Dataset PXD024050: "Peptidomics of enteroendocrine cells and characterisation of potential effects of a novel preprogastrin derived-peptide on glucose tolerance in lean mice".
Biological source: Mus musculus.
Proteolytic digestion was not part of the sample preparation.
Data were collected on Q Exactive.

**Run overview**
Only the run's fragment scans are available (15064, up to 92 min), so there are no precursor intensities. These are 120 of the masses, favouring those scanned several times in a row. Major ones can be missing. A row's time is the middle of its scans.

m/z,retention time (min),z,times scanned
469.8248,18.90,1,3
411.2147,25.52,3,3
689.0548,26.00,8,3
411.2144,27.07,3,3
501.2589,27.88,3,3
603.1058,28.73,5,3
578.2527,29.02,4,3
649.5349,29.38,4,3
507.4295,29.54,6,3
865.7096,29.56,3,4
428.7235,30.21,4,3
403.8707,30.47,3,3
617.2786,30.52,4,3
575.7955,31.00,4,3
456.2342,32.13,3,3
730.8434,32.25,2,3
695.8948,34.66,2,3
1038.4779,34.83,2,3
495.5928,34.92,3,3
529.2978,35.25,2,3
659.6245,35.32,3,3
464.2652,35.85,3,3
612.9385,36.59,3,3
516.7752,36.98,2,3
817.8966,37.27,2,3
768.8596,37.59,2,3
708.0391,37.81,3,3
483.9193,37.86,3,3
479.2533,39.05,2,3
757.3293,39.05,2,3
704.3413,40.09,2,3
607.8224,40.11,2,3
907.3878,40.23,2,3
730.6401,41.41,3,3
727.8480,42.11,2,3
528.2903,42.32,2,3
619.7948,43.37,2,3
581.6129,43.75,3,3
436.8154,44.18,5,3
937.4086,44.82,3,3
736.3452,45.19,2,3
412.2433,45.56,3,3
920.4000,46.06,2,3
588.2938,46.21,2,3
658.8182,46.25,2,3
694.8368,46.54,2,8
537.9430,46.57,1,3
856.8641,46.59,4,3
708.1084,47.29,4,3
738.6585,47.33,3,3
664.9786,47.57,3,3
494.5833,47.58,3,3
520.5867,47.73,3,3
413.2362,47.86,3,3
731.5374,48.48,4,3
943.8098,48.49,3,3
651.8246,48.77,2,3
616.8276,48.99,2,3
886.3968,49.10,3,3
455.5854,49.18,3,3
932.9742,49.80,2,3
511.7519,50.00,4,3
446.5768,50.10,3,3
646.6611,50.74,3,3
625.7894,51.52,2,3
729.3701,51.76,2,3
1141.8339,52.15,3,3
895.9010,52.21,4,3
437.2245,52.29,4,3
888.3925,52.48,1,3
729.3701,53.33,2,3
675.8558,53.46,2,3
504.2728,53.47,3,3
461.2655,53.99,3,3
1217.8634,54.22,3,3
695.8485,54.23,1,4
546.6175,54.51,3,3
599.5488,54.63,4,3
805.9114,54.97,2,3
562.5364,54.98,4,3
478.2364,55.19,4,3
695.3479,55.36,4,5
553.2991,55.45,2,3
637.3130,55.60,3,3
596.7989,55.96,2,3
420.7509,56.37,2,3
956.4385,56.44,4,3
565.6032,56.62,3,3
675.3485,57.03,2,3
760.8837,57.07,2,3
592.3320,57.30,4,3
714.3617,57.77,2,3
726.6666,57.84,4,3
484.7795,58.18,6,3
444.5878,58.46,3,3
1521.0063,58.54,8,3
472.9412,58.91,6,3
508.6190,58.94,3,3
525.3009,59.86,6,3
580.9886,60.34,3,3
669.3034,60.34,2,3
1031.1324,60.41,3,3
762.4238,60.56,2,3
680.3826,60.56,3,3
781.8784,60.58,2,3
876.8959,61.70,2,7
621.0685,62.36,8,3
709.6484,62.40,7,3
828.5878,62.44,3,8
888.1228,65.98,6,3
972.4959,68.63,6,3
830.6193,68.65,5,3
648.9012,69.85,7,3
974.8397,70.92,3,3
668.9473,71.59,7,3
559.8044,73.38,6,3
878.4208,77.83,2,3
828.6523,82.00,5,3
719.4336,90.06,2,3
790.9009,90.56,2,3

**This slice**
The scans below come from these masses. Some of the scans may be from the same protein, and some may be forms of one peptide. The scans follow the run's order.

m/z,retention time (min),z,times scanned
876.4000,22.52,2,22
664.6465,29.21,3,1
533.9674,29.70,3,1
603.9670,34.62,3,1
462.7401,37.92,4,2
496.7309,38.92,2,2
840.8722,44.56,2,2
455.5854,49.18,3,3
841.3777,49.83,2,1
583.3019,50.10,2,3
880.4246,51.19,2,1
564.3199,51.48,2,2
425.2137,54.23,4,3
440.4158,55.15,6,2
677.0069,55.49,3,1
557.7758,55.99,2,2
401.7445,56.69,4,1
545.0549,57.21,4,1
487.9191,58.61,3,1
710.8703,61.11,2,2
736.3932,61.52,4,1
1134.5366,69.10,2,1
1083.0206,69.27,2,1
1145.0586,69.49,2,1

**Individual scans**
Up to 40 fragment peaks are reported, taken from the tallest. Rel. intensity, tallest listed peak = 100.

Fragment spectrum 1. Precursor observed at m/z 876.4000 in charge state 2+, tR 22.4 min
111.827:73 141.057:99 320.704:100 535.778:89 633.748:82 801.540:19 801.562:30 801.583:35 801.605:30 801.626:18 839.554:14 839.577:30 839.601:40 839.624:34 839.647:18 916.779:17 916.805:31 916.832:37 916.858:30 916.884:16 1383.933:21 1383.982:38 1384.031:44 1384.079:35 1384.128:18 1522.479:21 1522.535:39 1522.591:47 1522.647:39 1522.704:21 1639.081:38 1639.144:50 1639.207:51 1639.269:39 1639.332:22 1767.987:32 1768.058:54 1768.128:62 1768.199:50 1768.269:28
Sequence: unknown

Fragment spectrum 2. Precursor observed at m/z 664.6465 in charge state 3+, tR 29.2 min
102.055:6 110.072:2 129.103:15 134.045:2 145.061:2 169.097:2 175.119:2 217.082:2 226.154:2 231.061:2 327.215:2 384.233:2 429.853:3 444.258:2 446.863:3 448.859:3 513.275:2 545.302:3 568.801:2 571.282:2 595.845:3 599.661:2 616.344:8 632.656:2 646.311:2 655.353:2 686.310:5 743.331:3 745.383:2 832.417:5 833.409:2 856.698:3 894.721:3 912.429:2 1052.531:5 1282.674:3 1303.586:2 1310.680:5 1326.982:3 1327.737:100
Sequence: GSSGGSGAKPSDTASEATRPAT
Conf.: 90%
Peak assignments: [(444.258, "y4"), (545.302, "y5"), (616.344, "y6"), (745.383, "y7"), (832.417, "y8"), (145.061, "b2"), (102.055, "y1-H2O")]

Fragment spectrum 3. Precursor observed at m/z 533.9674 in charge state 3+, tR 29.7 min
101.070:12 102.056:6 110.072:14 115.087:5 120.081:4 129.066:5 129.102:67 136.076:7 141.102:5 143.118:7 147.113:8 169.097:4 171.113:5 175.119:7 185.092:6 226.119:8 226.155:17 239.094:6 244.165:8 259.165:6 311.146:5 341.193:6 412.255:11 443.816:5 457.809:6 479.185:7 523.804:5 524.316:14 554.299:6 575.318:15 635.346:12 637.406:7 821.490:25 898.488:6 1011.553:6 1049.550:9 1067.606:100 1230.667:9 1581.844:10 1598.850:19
Sequence: GSPKPSPQPSPKPAPK
Conf.: 90%
Peak assignments: [(147.113, "y1"), (244.165, "y2"), (412.255, "y4"), (637.406, "y6"), (821.490, "y8"), (523.804, "y10^2"), (554.299, "b6"), (129.102, "y1-H2O"), (226.155, "y2-H2O"), (101.070, "immonium Q")]

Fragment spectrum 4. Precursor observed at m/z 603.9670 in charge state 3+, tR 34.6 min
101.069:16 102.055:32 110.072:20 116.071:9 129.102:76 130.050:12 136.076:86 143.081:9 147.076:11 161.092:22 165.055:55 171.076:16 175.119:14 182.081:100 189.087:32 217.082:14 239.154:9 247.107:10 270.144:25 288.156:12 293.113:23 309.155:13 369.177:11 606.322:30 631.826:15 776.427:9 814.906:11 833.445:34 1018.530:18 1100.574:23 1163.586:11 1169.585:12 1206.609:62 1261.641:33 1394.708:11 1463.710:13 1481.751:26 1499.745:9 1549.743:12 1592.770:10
Sequence: TSVATKKTEQGPPSSEY
Conf.: 90%
Peak assignments: [(182.081, "y1"), (189.087, "b2"), (288.156, "b3"), (1499.745, "b15"), (814.906, "b16^2"), (293.113, "y2-H2O"), (171.076, "b2-H2O"), (270.144, "b3-H2O"), (606.322, "b12-NH3^2"), (1394.708, "b14-H2O"), (1481.751, "b15-H2O"), (161.092, "a2"), (217.082, "internal-SE"), (369.177, "internal-PPSS"), (102.055, "immonium E"), (136.076, "immonium Y")]

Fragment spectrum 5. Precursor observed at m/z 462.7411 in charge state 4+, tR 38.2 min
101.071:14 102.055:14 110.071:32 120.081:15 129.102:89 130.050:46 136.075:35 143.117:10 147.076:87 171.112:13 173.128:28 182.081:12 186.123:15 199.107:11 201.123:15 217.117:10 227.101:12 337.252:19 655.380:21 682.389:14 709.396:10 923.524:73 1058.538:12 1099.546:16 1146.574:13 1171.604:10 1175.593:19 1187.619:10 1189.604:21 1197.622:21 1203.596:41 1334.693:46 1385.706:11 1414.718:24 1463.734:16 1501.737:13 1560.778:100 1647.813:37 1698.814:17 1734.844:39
Sequence: unassigned

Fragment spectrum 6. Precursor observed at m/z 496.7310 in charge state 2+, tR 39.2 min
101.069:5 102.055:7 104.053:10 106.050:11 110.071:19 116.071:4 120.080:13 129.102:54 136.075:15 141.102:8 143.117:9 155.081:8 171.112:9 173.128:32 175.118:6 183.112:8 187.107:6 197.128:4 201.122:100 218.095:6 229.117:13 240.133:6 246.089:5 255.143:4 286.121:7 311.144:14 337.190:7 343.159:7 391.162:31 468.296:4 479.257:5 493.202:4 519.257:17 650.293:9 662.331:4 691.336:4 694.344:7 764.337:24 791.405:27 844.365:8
Sequence: DLNMKPGMS
Conf.: 99%
Peak assignments: [(106.050, "y1"), (391.162, "y4"), (519.257, "y5"), (650.293, "y6"), (764.337, "y7"), (229.117, "b2"), (343.159, "b3"), (201.122, "a2"), (155.081, "internal-PG"), (218.095, "internal-NM-CO"), (246.089, "internal-NM"), (286.121, "internal-PGM"), (104.053, "immonium M")]

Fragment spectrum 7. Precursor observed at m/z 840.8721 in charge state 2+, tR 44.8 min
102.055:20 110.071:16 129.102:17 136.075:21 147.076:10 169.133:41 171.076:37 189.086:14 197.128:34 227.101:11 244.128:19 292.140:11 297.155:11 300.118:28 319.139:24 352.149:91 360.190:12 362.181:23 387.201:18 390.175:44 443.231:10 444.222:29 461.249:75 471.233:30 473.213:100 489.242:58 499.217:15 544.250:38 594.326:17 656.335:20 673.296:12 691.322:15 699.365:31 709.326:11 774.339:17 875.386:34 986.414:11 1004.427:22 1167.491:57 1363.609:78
Sequence: TSEPVYETTEAPGHY
Conf.: 99%
Peak assignments: [(319.139, "y2"), (473.213, "y4"), (544.250, "y5"), (673.296, "y6"), (774.339, "y7"), (875.386, "y8"), (1004.427, "y9"), (1167.491, "y10"), (1363.609, "y12"), (189.086, "b2"), (986.414, "y9-H2O"), (171.076, "b2-H2O"), (300.118, "b3-H2O"), (169.133, "internal-PV-CO"), (197.128, "internal-PV"), (227.101, "internal-EP"), (292.140, "internal-PGH"), (360.190, "internal-PVY"), (102.055, "immonium E"), (110.071, "immonium H"), (136.075, "immonium Y")]

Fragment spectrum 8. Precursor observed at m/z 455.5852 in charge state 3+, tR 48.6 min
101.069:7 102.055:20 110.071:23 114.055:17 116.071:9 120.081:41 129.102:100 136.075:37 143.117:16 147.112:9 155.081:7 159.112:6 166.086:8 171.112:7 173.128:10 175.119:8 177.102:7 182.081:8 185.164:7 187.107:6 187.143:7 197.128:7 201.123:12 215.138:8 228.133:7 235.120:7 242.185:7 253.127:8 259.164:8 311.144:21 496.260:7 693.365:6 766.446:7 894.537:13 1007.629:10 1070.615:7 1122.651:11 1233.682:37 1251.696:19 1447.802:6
Sequence: (ac)-AEDIKTKIKNY
Conf.: 99%
Peak assignments: [(182.081, "y1"), (766.446, "y6"), (894.537, "y7"), (1007.629, "y8"), (1122.651, "y9"), (1251.696, "y10"), (114.055, "b1"), (1233.682, "y10-H2O"), (102.055, "immonium E"), (136.075, "immonium Y")]

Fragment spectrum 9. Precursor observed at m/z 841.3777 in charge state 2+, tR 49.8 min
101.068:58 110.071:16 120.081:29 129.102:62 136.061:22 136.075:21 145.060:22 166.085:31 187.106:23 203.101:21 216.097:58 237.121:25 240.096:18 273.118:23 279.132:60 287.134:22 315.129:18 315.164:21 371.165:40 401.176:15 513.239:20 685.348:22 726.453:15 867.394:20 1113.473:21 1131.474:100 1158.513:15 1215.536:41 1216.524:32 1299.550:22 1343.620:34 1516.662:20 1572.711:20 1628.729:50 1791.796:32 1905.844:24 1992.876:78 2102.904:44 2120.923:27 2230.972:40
Sequence: NAEKLESEDDVSQAF
Conf.: 90%
Peak assignments: [(166.085, "y1"), (237.121, "y2"), (315.129, "b3"), (685.348, "b6"), (1131.474, "b10"), (1516.662, "b14"), (1113.473, "b10-H2O"), (287.134, "a3"), (315.164, "internal-VSQ"), (120.081, "immonium F")]

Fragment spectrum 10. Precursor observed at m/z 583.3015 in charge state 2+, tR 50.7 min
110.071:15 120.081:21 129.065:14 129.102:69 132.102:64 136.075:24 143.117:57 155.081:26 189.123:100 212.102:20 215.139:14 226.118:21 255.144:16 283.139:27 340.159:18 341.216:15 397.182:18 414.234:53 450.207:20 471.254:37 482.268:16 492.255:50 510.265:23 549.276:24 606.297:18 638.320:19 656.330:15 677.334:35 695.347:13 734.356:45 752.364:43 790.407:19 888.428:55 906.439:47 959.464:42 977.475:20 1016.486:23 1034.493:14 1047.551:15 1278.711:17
Sequence: GAGPGGLGGAGPGAGL
Conf.: 99%
Peak assignments: [(132.102, "y1"), (189.123, "y2"), (414.234, "y5"), (471.254, "y6"), (656.330, "y9"), (129.065, "b2"), (283.139, "b4"), (340.159, "b5"), (397.182, "b6"), (510.265, "b7"), (695.347, "b10"), (752.364, "b11"), (906.439, "b13"), (977.475, "b14"), (1034.493, "b15"), (492.255, "b7-H2O"), (549.276, "b8-H2O"), (606.297, "b9-H2O"), (677.334, "b10-H2O"), (734.356, "b11-H2O"), (888.428, "b13-H2O"), (959.464, "b14-H2O"), (1016.486, "b15-H2O"), (255.144, "a4"), (482.268, "a7"), (155.081, "internal-GP"), (212.102, "internal-GPG"), (226.118, "internal-AGP")]

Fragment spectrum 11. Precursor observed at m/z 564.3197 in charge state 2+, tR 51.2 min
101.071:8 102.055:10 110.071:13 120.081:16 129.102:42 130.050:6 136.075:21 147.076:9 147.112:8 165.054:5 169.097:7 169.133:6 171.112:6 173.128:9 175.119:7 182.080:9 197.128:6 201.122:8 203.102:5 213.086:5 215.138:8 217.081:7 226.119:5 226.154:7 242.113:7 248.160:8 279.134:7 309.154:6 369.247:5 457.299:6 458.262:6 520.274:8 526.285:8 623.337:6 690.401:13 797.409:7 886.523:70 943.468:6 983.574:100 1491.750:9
Sequence: unidentified

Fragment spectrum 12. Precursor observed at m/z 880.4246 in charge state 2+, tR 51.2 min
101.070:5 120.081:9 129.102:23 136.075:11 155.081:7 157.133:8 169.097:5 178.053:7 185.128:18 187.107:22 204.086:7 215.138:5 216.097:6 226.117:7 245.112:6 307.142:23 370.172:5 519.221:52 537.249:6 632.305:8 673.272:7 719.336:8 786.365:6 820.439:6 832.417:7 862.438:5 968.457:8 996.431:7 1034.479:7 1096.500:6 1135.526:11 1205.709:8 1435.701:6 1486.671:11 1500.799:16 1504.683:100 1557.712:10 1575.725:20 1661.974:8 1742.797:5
Sequence: ALAPGSQTSDLSLPDC(cam)K
Conf.: 90%
Peak assignments: [(307.142, "y2"), (519.221, "y4"), (632.305, "y5"), (719.336, "y6"), (832.417, "y7"), (1034.479, "y9"), (1135.526, "y10"), (1504.683, "y14"), (1575.725, "y15"), (185.128, "b2"), (129.102, "y1-H2O"), (1486.671, "y14-H2O"), (1557.712, "y15-H2O"), (1435.701, "b15-H2O"), (157.133, "a2"), (155.081, "internal-PG"), (169.097, "internal-AP"), (216.097, "internal-SQ"), (226.117, "internal-APG"), (370.172, "internal-PGSQ"), (101.070, "immonium Q")]

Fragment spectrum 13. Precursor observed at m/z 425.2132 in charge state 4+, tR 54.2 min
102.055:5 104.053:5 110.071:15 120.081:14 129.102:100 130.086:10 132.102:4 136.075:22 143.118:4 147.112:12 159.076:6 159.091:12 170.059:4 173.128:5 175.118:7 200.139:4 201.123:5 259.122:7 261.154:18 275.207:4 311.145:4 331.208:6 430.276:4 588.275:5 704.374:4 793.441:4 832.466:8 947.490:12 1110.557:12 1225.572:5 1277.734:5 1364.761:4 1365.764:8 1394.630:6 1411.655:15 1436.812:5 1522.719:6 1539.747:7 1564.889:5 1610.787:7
Sequence: SAKWDYDKNEWKK
Conf.: 99%
Peak assignments: [(147.112, "y1"), (275.207, "y2"), (704.374, "y5"), (832.466, "y6"), (947.490, "y7"), (1110.557, "y8"), (1225.572, "y9"), (1411.655, "y10"), (1539.747, "y11"), (1610.787, "y12"), (159.076, "b2"), (588.275, "b5"), (129.102, "y1-H2O"), (130.086, "y1-NH3"), (1394.630, "y10-NH3"), (1522.719, "y11-NH3"), (102.055, "immonium E"), (136.075, "immonium Y"), (159.091, "immonium W")]

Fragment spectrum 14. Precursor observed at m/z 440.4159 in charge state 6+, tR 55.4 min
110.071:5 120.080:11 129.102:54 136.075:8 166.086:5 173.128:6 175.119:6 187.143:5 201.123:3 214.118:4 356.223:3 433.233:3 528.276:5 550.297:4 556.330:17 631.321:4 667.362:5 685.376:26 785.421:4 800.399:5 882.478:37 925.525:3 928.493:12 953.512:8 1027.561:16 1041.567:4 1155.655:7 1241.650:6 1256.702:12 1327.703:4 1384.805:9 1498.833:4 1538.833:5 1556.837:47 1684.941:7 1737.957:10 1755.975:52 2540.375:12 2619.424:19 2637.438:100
Sequence: PKRKAEGDAKGDKTKVKDEPQRR
Conf.: 99%
Peak assignments: [(175.119, "y1"), (556.330, "y4"), (685.376, "y5"), (800.399, "y6"), (928.493, "y7"), (1027.561, "y8"), (1155.655, "y9"), (1256.702, "y10"), (1384.805, "y11"), (1556.837, "y13"), (1684.941, "y14"), (1755.975, "y15"), (2540.375, "y22"), (882.478, "b8"), (953.512, "b9"), (1041.567, "b19^2"), (667.362, "y5-H2O"), (1538.833, "y13-H2O"), (1737.957, "y15-H2O"), (433.233, "b8-NH3^2"), (2637.438, "parent")]

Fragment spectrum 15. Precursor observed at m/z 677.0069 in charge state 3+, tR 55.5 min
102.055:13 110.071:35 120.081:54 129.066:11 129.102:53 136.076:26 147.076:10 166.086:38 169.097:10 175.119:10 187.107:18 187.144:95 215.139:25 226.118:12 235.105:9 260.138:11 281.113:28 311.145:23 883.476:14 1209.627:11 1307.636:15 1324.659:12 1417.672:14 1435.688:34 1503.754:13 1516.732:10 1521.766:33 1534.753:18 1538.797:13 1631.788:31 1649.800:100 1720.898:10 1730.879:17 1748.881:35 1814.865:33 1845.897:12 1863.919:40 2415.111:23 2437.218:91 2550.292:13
Sequence: TISEEERKVHSPQQVDF
Conf.: 90%
Peak assignments: [(166.086, "y1"), (281.113, "y2"), (1814.865, "y15"), (215.139, "b2"), (1209.627, "b10"), (1521.766, "b13"), (1748.881, "b15"), (1863.919, "b16"), (1503.754, "b13-H2O"), (1730.879, "b15-H2O"), (1845.897, "b16-H2O"), (187.144, "a2"), (1720.898, "a15"), (226.118, "internal-PQ"), (102.055, "immonium E"), (110.071, "immonium H"), (120.081, "immonium F")]

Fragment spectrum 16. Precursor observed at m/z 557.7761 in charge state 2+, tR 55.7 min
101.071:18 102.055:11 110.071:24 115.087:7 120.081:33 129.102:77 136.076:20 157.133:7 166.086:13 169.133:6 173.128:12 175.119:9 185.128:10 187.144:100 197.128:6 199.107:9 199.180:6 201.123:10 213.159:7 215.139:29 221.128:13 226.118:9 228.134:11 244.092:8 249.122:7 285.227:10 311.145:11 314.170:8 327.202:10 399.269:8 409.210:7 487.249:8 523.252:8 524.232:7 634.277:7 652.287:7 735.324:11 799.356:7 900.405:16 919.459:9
Sequence: TITFQDKDF
Conf.: 99%
Peak assignments: [(166.086, "y1"), (409.210, "y3"), (524.232, "y4"), (652.287, "y5"), (799.356, "y6"), (900.405, "y7"), (215.139, "b2"), (634.277, "y5-H2O"), (197.128, "b2-H2O"), (187.144, "a2"), (101.071, "immonium Q"), (120.081, "immonium F")]

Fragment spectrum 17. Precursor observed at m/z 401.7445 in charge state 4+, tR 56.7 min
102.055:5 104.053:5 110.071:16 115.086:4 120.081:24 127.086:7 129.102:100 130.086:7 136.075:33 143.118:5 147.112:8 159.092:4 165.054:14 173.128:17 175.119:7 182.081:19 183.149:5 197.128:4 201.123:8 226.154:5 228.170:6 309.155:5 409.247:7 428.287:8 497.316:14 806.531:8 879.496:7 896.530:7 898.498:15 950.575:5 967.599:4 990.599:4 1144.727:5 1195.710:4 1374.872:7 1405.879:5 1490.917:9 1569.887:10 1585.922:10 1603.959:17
Sequence: NDKKKGPKVTVKVY
Conf.: 90%
Peak assignments: [(182.081, "y1"), (409.247, "y3"), (990.599, "y9"), (1374.872, "y12"), (497.316, "y13^3"), (896.530, "b8"), (1195.710, "b11"), (879.496, "b8-NH3"), (1405.879, "b13-NH3"), (1603.959, "parent"), (428.287, "internal-KVTV"), (136.075, "immonium Y")]

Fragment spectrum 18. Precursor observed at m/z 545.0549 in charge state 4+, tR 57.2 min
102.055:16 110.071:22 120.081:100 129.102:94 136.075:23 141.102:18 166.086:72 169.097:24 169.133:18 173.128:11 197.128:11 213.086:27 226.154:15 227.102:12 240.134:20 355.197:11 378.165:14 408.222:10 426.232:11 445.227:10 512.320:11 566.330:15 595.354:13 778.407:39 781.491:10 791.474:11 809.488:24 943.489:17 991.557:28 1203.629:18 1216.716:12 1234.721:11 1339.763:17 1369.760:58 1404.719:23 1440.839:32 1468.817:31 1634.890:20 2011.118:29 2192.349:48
Sequence: KGTPKTPVPEKAPPKAATPDF
Conf.: 90%
Peak assignments: [(166.086, "y1"), (378.165, "y3"), (943.489, "y9"), (512.320, "b5"), (809.488, "b8"), (1234.721, "b12"), (169.097, "b2-NH3"), (595.354, "b6-H2O"), (791.474, "b8-H2O"), (1216.716, "b12-H2O"), (781.491, "a8"), (355.197, "internal-PEK"), (426.232, "internal-PEKA"), (566.330, "internal-PPKAAT"), (102.055, "immonium E"), (120.081, "immonium F")]

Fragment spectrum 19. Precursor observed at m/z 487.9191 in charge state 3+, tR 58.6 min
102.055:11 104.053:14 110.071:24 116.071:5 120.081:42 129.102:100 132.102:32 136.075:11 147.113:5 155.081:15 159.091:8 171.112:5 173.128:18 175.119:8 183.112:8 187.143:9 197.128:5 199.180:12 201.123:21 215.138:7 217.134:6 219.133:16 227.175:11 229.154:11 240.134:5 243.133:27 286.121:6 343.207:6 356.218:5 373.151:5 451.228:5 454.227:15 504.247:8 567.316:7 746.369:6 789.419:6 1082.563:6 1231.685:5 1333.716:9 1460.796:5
Sequence: EVKDLNMKPGMSL
Conf.: 90%
Peak assignments: [(132.102, "y1"), (219.133, "y2"), (504.247, "y5"), (746.369, "y7-NH3"), (454.227, "b4-H2O"), (567.316, "b5-H2O"), (102.055, "a1"), (201.123, "a2"), (286.121, "internal-PGM"), (373.151, "internal-PGMS"), (104.053, "immonium M")]

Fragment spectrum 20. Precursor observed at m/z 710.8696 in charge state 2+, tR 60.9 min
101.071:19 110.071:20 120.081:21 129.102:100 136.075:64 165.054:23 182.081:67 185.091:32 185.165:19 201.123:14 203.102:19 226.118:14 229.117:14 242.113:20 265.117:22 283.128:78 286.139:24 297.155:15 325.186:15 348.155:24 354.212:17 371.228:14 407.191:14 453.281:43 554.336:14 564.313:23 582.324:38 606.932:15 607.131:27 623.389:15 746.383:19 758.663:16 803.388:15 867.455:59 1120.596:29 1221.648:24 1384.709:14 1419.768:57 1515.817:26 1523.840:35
Sequence: (ac)-SKGPAVGIDLGTTY
Conf.: 90%
Peak assignments: [(182.081, "y1"), (283.128, "y2"), (582.324, "b6"), (867.455, "b9"), (265.117, "y2-H2O"), (297.155, "b3-H2O"), (564.313, "b6-H2O"), (1120.596, "b12-H2O"), (1221.648, "b13-H2O"), (226.118, "internal-GPA"), (286.139, "internal-GID"), (325.186, "internal-GPAV"), (354.212, "internal-KGPA"), (136.075, "immonium Y")]

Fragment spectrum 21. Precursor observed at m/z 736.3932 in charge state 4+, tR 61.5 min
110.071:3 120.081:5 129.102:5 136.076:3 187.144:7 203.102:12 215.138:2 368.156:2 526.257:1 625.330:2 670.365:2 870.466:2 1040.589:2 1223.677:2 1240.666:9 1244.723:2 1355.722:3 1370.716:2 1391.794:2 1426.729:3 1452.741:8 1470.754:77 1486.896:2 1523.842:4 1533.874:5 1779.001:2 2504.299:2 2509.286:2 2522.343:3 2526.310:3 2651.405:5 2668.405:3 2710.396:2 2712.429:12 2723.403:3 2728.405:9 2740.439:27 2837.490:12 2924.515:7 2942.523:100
Sequence: TIYC(cam)QNRVEYEKRVRAQAKKFAPS
Conf.: 90%
Peak assignments: [(203.102, "y2"), (1486.896, "y13"), (1779.001, "y15"), (2728.405, "y22"), (215.138, "b2"), (2522.343, "b20"), (2740.439, "b22"), (1370.716, "b22^2"), (2837.490, "b23"), (2710.396, "y22-H2O"), (2651.405, "b21-H2O"), (2723.403, "b22-NH3"), (187.144, "a2"), (2712.429, "a22"), (2942.523, "parent"), (120.081, "immonium F"), (136.076, "immonium Y")]

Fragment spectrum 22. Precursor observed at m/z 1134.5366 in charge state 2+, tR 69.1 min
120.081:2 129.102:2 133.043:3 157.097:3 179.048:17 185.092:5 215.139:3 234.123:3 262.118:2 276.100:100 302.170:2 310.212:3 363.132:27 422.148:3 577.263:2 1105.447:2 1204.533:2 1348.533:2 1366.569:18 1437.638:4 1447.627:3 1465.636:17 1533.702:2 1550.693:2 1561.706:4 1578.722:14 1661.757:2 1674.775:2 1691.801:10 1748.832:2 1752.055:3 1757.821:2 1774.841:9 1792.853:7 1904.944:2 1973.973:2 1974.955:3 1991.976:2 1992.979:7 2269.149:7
Sequence: NFC(cam)SQETVREDVLLTLSPC(cam)
Conf.: 99%
Peak assignments: [(179.048, "y1"), (276.100, "y2"), (363.132, "y3"), (577.263, "y5"), (262.118, "b2"), (422.148, "b3"), (1366.569, "b11"), (1465.636, "b12"), (1578.722, "b13"), (1691.801, "b14"), (1792.853, "b15"), (1992.979, "b17"), (1447.627, "b12-H2O"), (1674.775, "b14-NH3"), (1774.841, "b15-H2O"), (1974.955, "b17-H2O"), (234.123, "a2"), (1437.638, "a12"), (157.097, "internal-SP-CO"), (185.092, "internal-SP"), (215.139, "internal-LT"), (302.170, "internal-TLS"), (120.081, "immonium F"), (133.043, "immonium C(cam)")]

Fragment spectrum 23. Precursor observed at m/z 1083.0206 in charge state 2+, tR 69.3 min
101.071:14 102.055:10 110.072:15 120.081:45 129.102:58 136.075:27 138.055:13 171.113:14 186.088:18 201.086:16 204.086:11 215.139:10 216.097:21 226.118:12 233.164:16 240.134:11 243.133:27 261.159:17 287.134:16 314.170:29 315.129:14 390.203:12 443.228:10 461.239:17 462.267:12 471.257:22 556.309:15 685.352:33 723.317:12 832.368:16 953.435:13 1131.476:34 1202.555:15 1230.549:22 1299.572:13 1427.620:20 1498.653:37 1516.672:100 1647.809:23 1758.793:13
Relative to scan 9, the neutral mass is about 483.29 Da heavier. Recurring here: that scan's b3, b6, b10 and b14.
Sequence: NAEKLESEDDVSQAFLEAVA
Conf.: 99%
Peak assignments: [(186.088, "b2"), (315.129, "b3"), (443.228, "b4"), (556.309, "b5"), (685.352, "b6"), (1131.476, "b10"), (1230.549, "b11"), (723.317, "b13^2"), (1516.672, "b14"), (832.368, "b15^2"), (953.435, "b17^2"), (171.113, "y2-H2O"), (1299.572, "b12-H2O"), (1427.620, "b13-H2O"), (1498.653, "b14-H2O"), (1758.793, "b16-H2O"), (287.134, "a3"), (1202.555, "a11"), (201.086, "internal-AE"), (215.139, "internal-LE-CO"), (216.097, "internal-SQ"), (233.164, "internal-FL-CO"), (243.133, "internal-LE"), (261.159, "internal-FL"), (314.170, "internal-LEA"), (390.203, "internal-FLE"), (461.239, "internal-AFLE"), (101.071, "immonium Q"), (102.055, "immonium E"), (120.081, "immonium F")]

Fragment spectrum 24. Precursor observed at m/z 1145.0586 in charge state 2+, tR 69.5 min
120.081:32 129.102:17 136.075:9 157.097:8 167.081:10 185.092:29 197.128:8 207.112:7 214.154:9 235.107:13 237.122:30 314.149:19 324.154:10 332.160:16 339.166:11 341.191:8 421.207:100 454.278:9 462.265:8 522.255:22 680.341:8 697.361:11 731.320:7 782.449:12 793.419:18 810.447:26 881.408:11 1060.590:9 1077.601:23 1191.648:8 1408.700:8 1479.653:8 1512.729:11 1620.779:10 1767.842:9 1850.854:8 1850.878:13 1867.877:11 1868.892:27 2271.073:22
Sequence: QLDPSRLPGINC(cam)GPDFTPSFA
Conf.: 90%
Peak assignments: [(237.122, "y2"), (324.154, "y3"), (421.207, "y4"), (522.255, "y5"), (881.408, "y8"), (1479.653, "y14"), (697.361, "b6"), (810.447, "b7"), (1077.601, "b10"), (1191.648, "b11"), (1408.700, "b13"), (1620.779, "b15"), (1767.842, "b16"), (1868.892, "b17"), (339.166, "b3-H2O"), (680.341, "b6-NH3"), (793.419, "b7-NH3"), (1850.878, "b17-H2O"), (214.154, "a2"), (782.449, "a7"), (157.097, "internal-PS-CO"), (167.081, "internal-PS-H2O"), (185.092, "internal-PS"), (207.112, "internal-SF-CO"), (235.107, "internal-SF"), (314.149, "internal-PSF-H2O"), (332.160, "internal-PSF"), (341.191, "internal-PSR"), (454.278, "internal-PSRL"), (120.081, "immonium F")]

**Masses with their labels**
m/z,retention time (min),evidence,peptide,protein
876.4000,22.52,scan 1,unlabelled,-
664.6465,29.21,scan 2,GSSGGSGAKPSDTASEATRPAT,Eif4g1
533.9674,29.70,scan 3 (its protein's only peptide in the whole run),GSPKPSPQPSPKPAPK,Lmod1 (rests on one peptide)
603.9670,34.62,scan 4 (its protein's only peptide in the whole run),TSVATKKTEQGPPSSEY,Oat (rests on one peptide)
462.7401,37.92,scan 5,unlabelled,-
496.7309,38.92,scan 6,DLNMKPGMS,Lgals2
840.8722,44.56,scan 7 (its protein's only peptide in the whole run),TSEPVYETTEAPGHY,Cttn (rests on one peptide)
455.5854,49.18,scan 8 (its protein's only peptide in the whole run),(ac)-AEDIKTKIKNY,Cox6b1 (rests on one peptide)
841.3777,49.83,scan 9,NAEKLESEDDVSQAF,Mylk
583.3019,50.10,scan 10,GAGPGGLGGAGPGAGL,Eln
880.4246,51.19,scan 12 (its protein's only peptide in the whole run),ALAPGSQTSDLSLPDC(cam)K,H2-K1 (rests on one peptide)
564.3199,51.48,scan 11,unlabelled,-
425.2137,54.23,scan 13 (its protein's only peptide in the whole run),SAKWDYDKNEWKK,Cox4i1 (rests on one peptide)
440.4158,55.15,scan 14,PKRKAEGDAKGDKTKVKDEPQRR,Hmgn2
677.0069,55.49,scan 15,TISEEERKVHSPQQVDF,Mylk
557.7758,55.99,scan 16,TITFQDKDF,Lgals2
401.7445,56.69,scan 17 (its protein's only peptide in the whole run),NDKKKGPKVTVKVY,Ppib (rests on one peptide)
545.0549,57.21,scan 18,KGTPKTPVPEKAPPKAATPDF,Mylk
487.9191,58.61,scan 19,EVKDLNMKPGMSL,Lgals2
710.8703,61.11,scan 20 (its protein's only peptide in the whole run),(ac)-SKGPAVGIDLGTTY,Hspa8 (rests on one peptide)
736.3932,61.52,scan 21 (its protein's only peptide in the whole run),TIYC(cam)QNRVEYEKRVRAQAKKFAPS,Ube2i (rests on one peptide)
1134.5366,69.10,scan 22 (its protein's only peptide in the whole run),NFC(cam)SQETVREDVLLTLSPC(cam),Pnlip (rests on one peptide)
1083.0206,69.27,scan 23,NAEKLESEDDVSQAFLEAVA,Mylk
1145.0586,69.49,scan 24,QLDPSRLPGINC(cam)GPDFTPSFA,Eif4g1

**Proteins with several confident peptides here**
- Scans 2 and 24: 2 peptides of Eukaryotic translation initiation factor 4 gamma 1 (Eif4g1, Q6NZJ6). These scans cover residues 655-675 and 1100-1121 of its 1600 residues.
- Scans 6, 16 and 19: 3 peptides of Galectin-2 (Lgals2, Q9CQW5). These scans cover residues 6-18 and 85-93 of its 130 residues.
- Scans 9, 15, 18 and 23: 4 peptides of Myosin light chain kinase, smooth muscle (Mylk, Q6PDN3). These scans cover residues 925-941, 948-968 and 1804-1823 of its 1941 residues.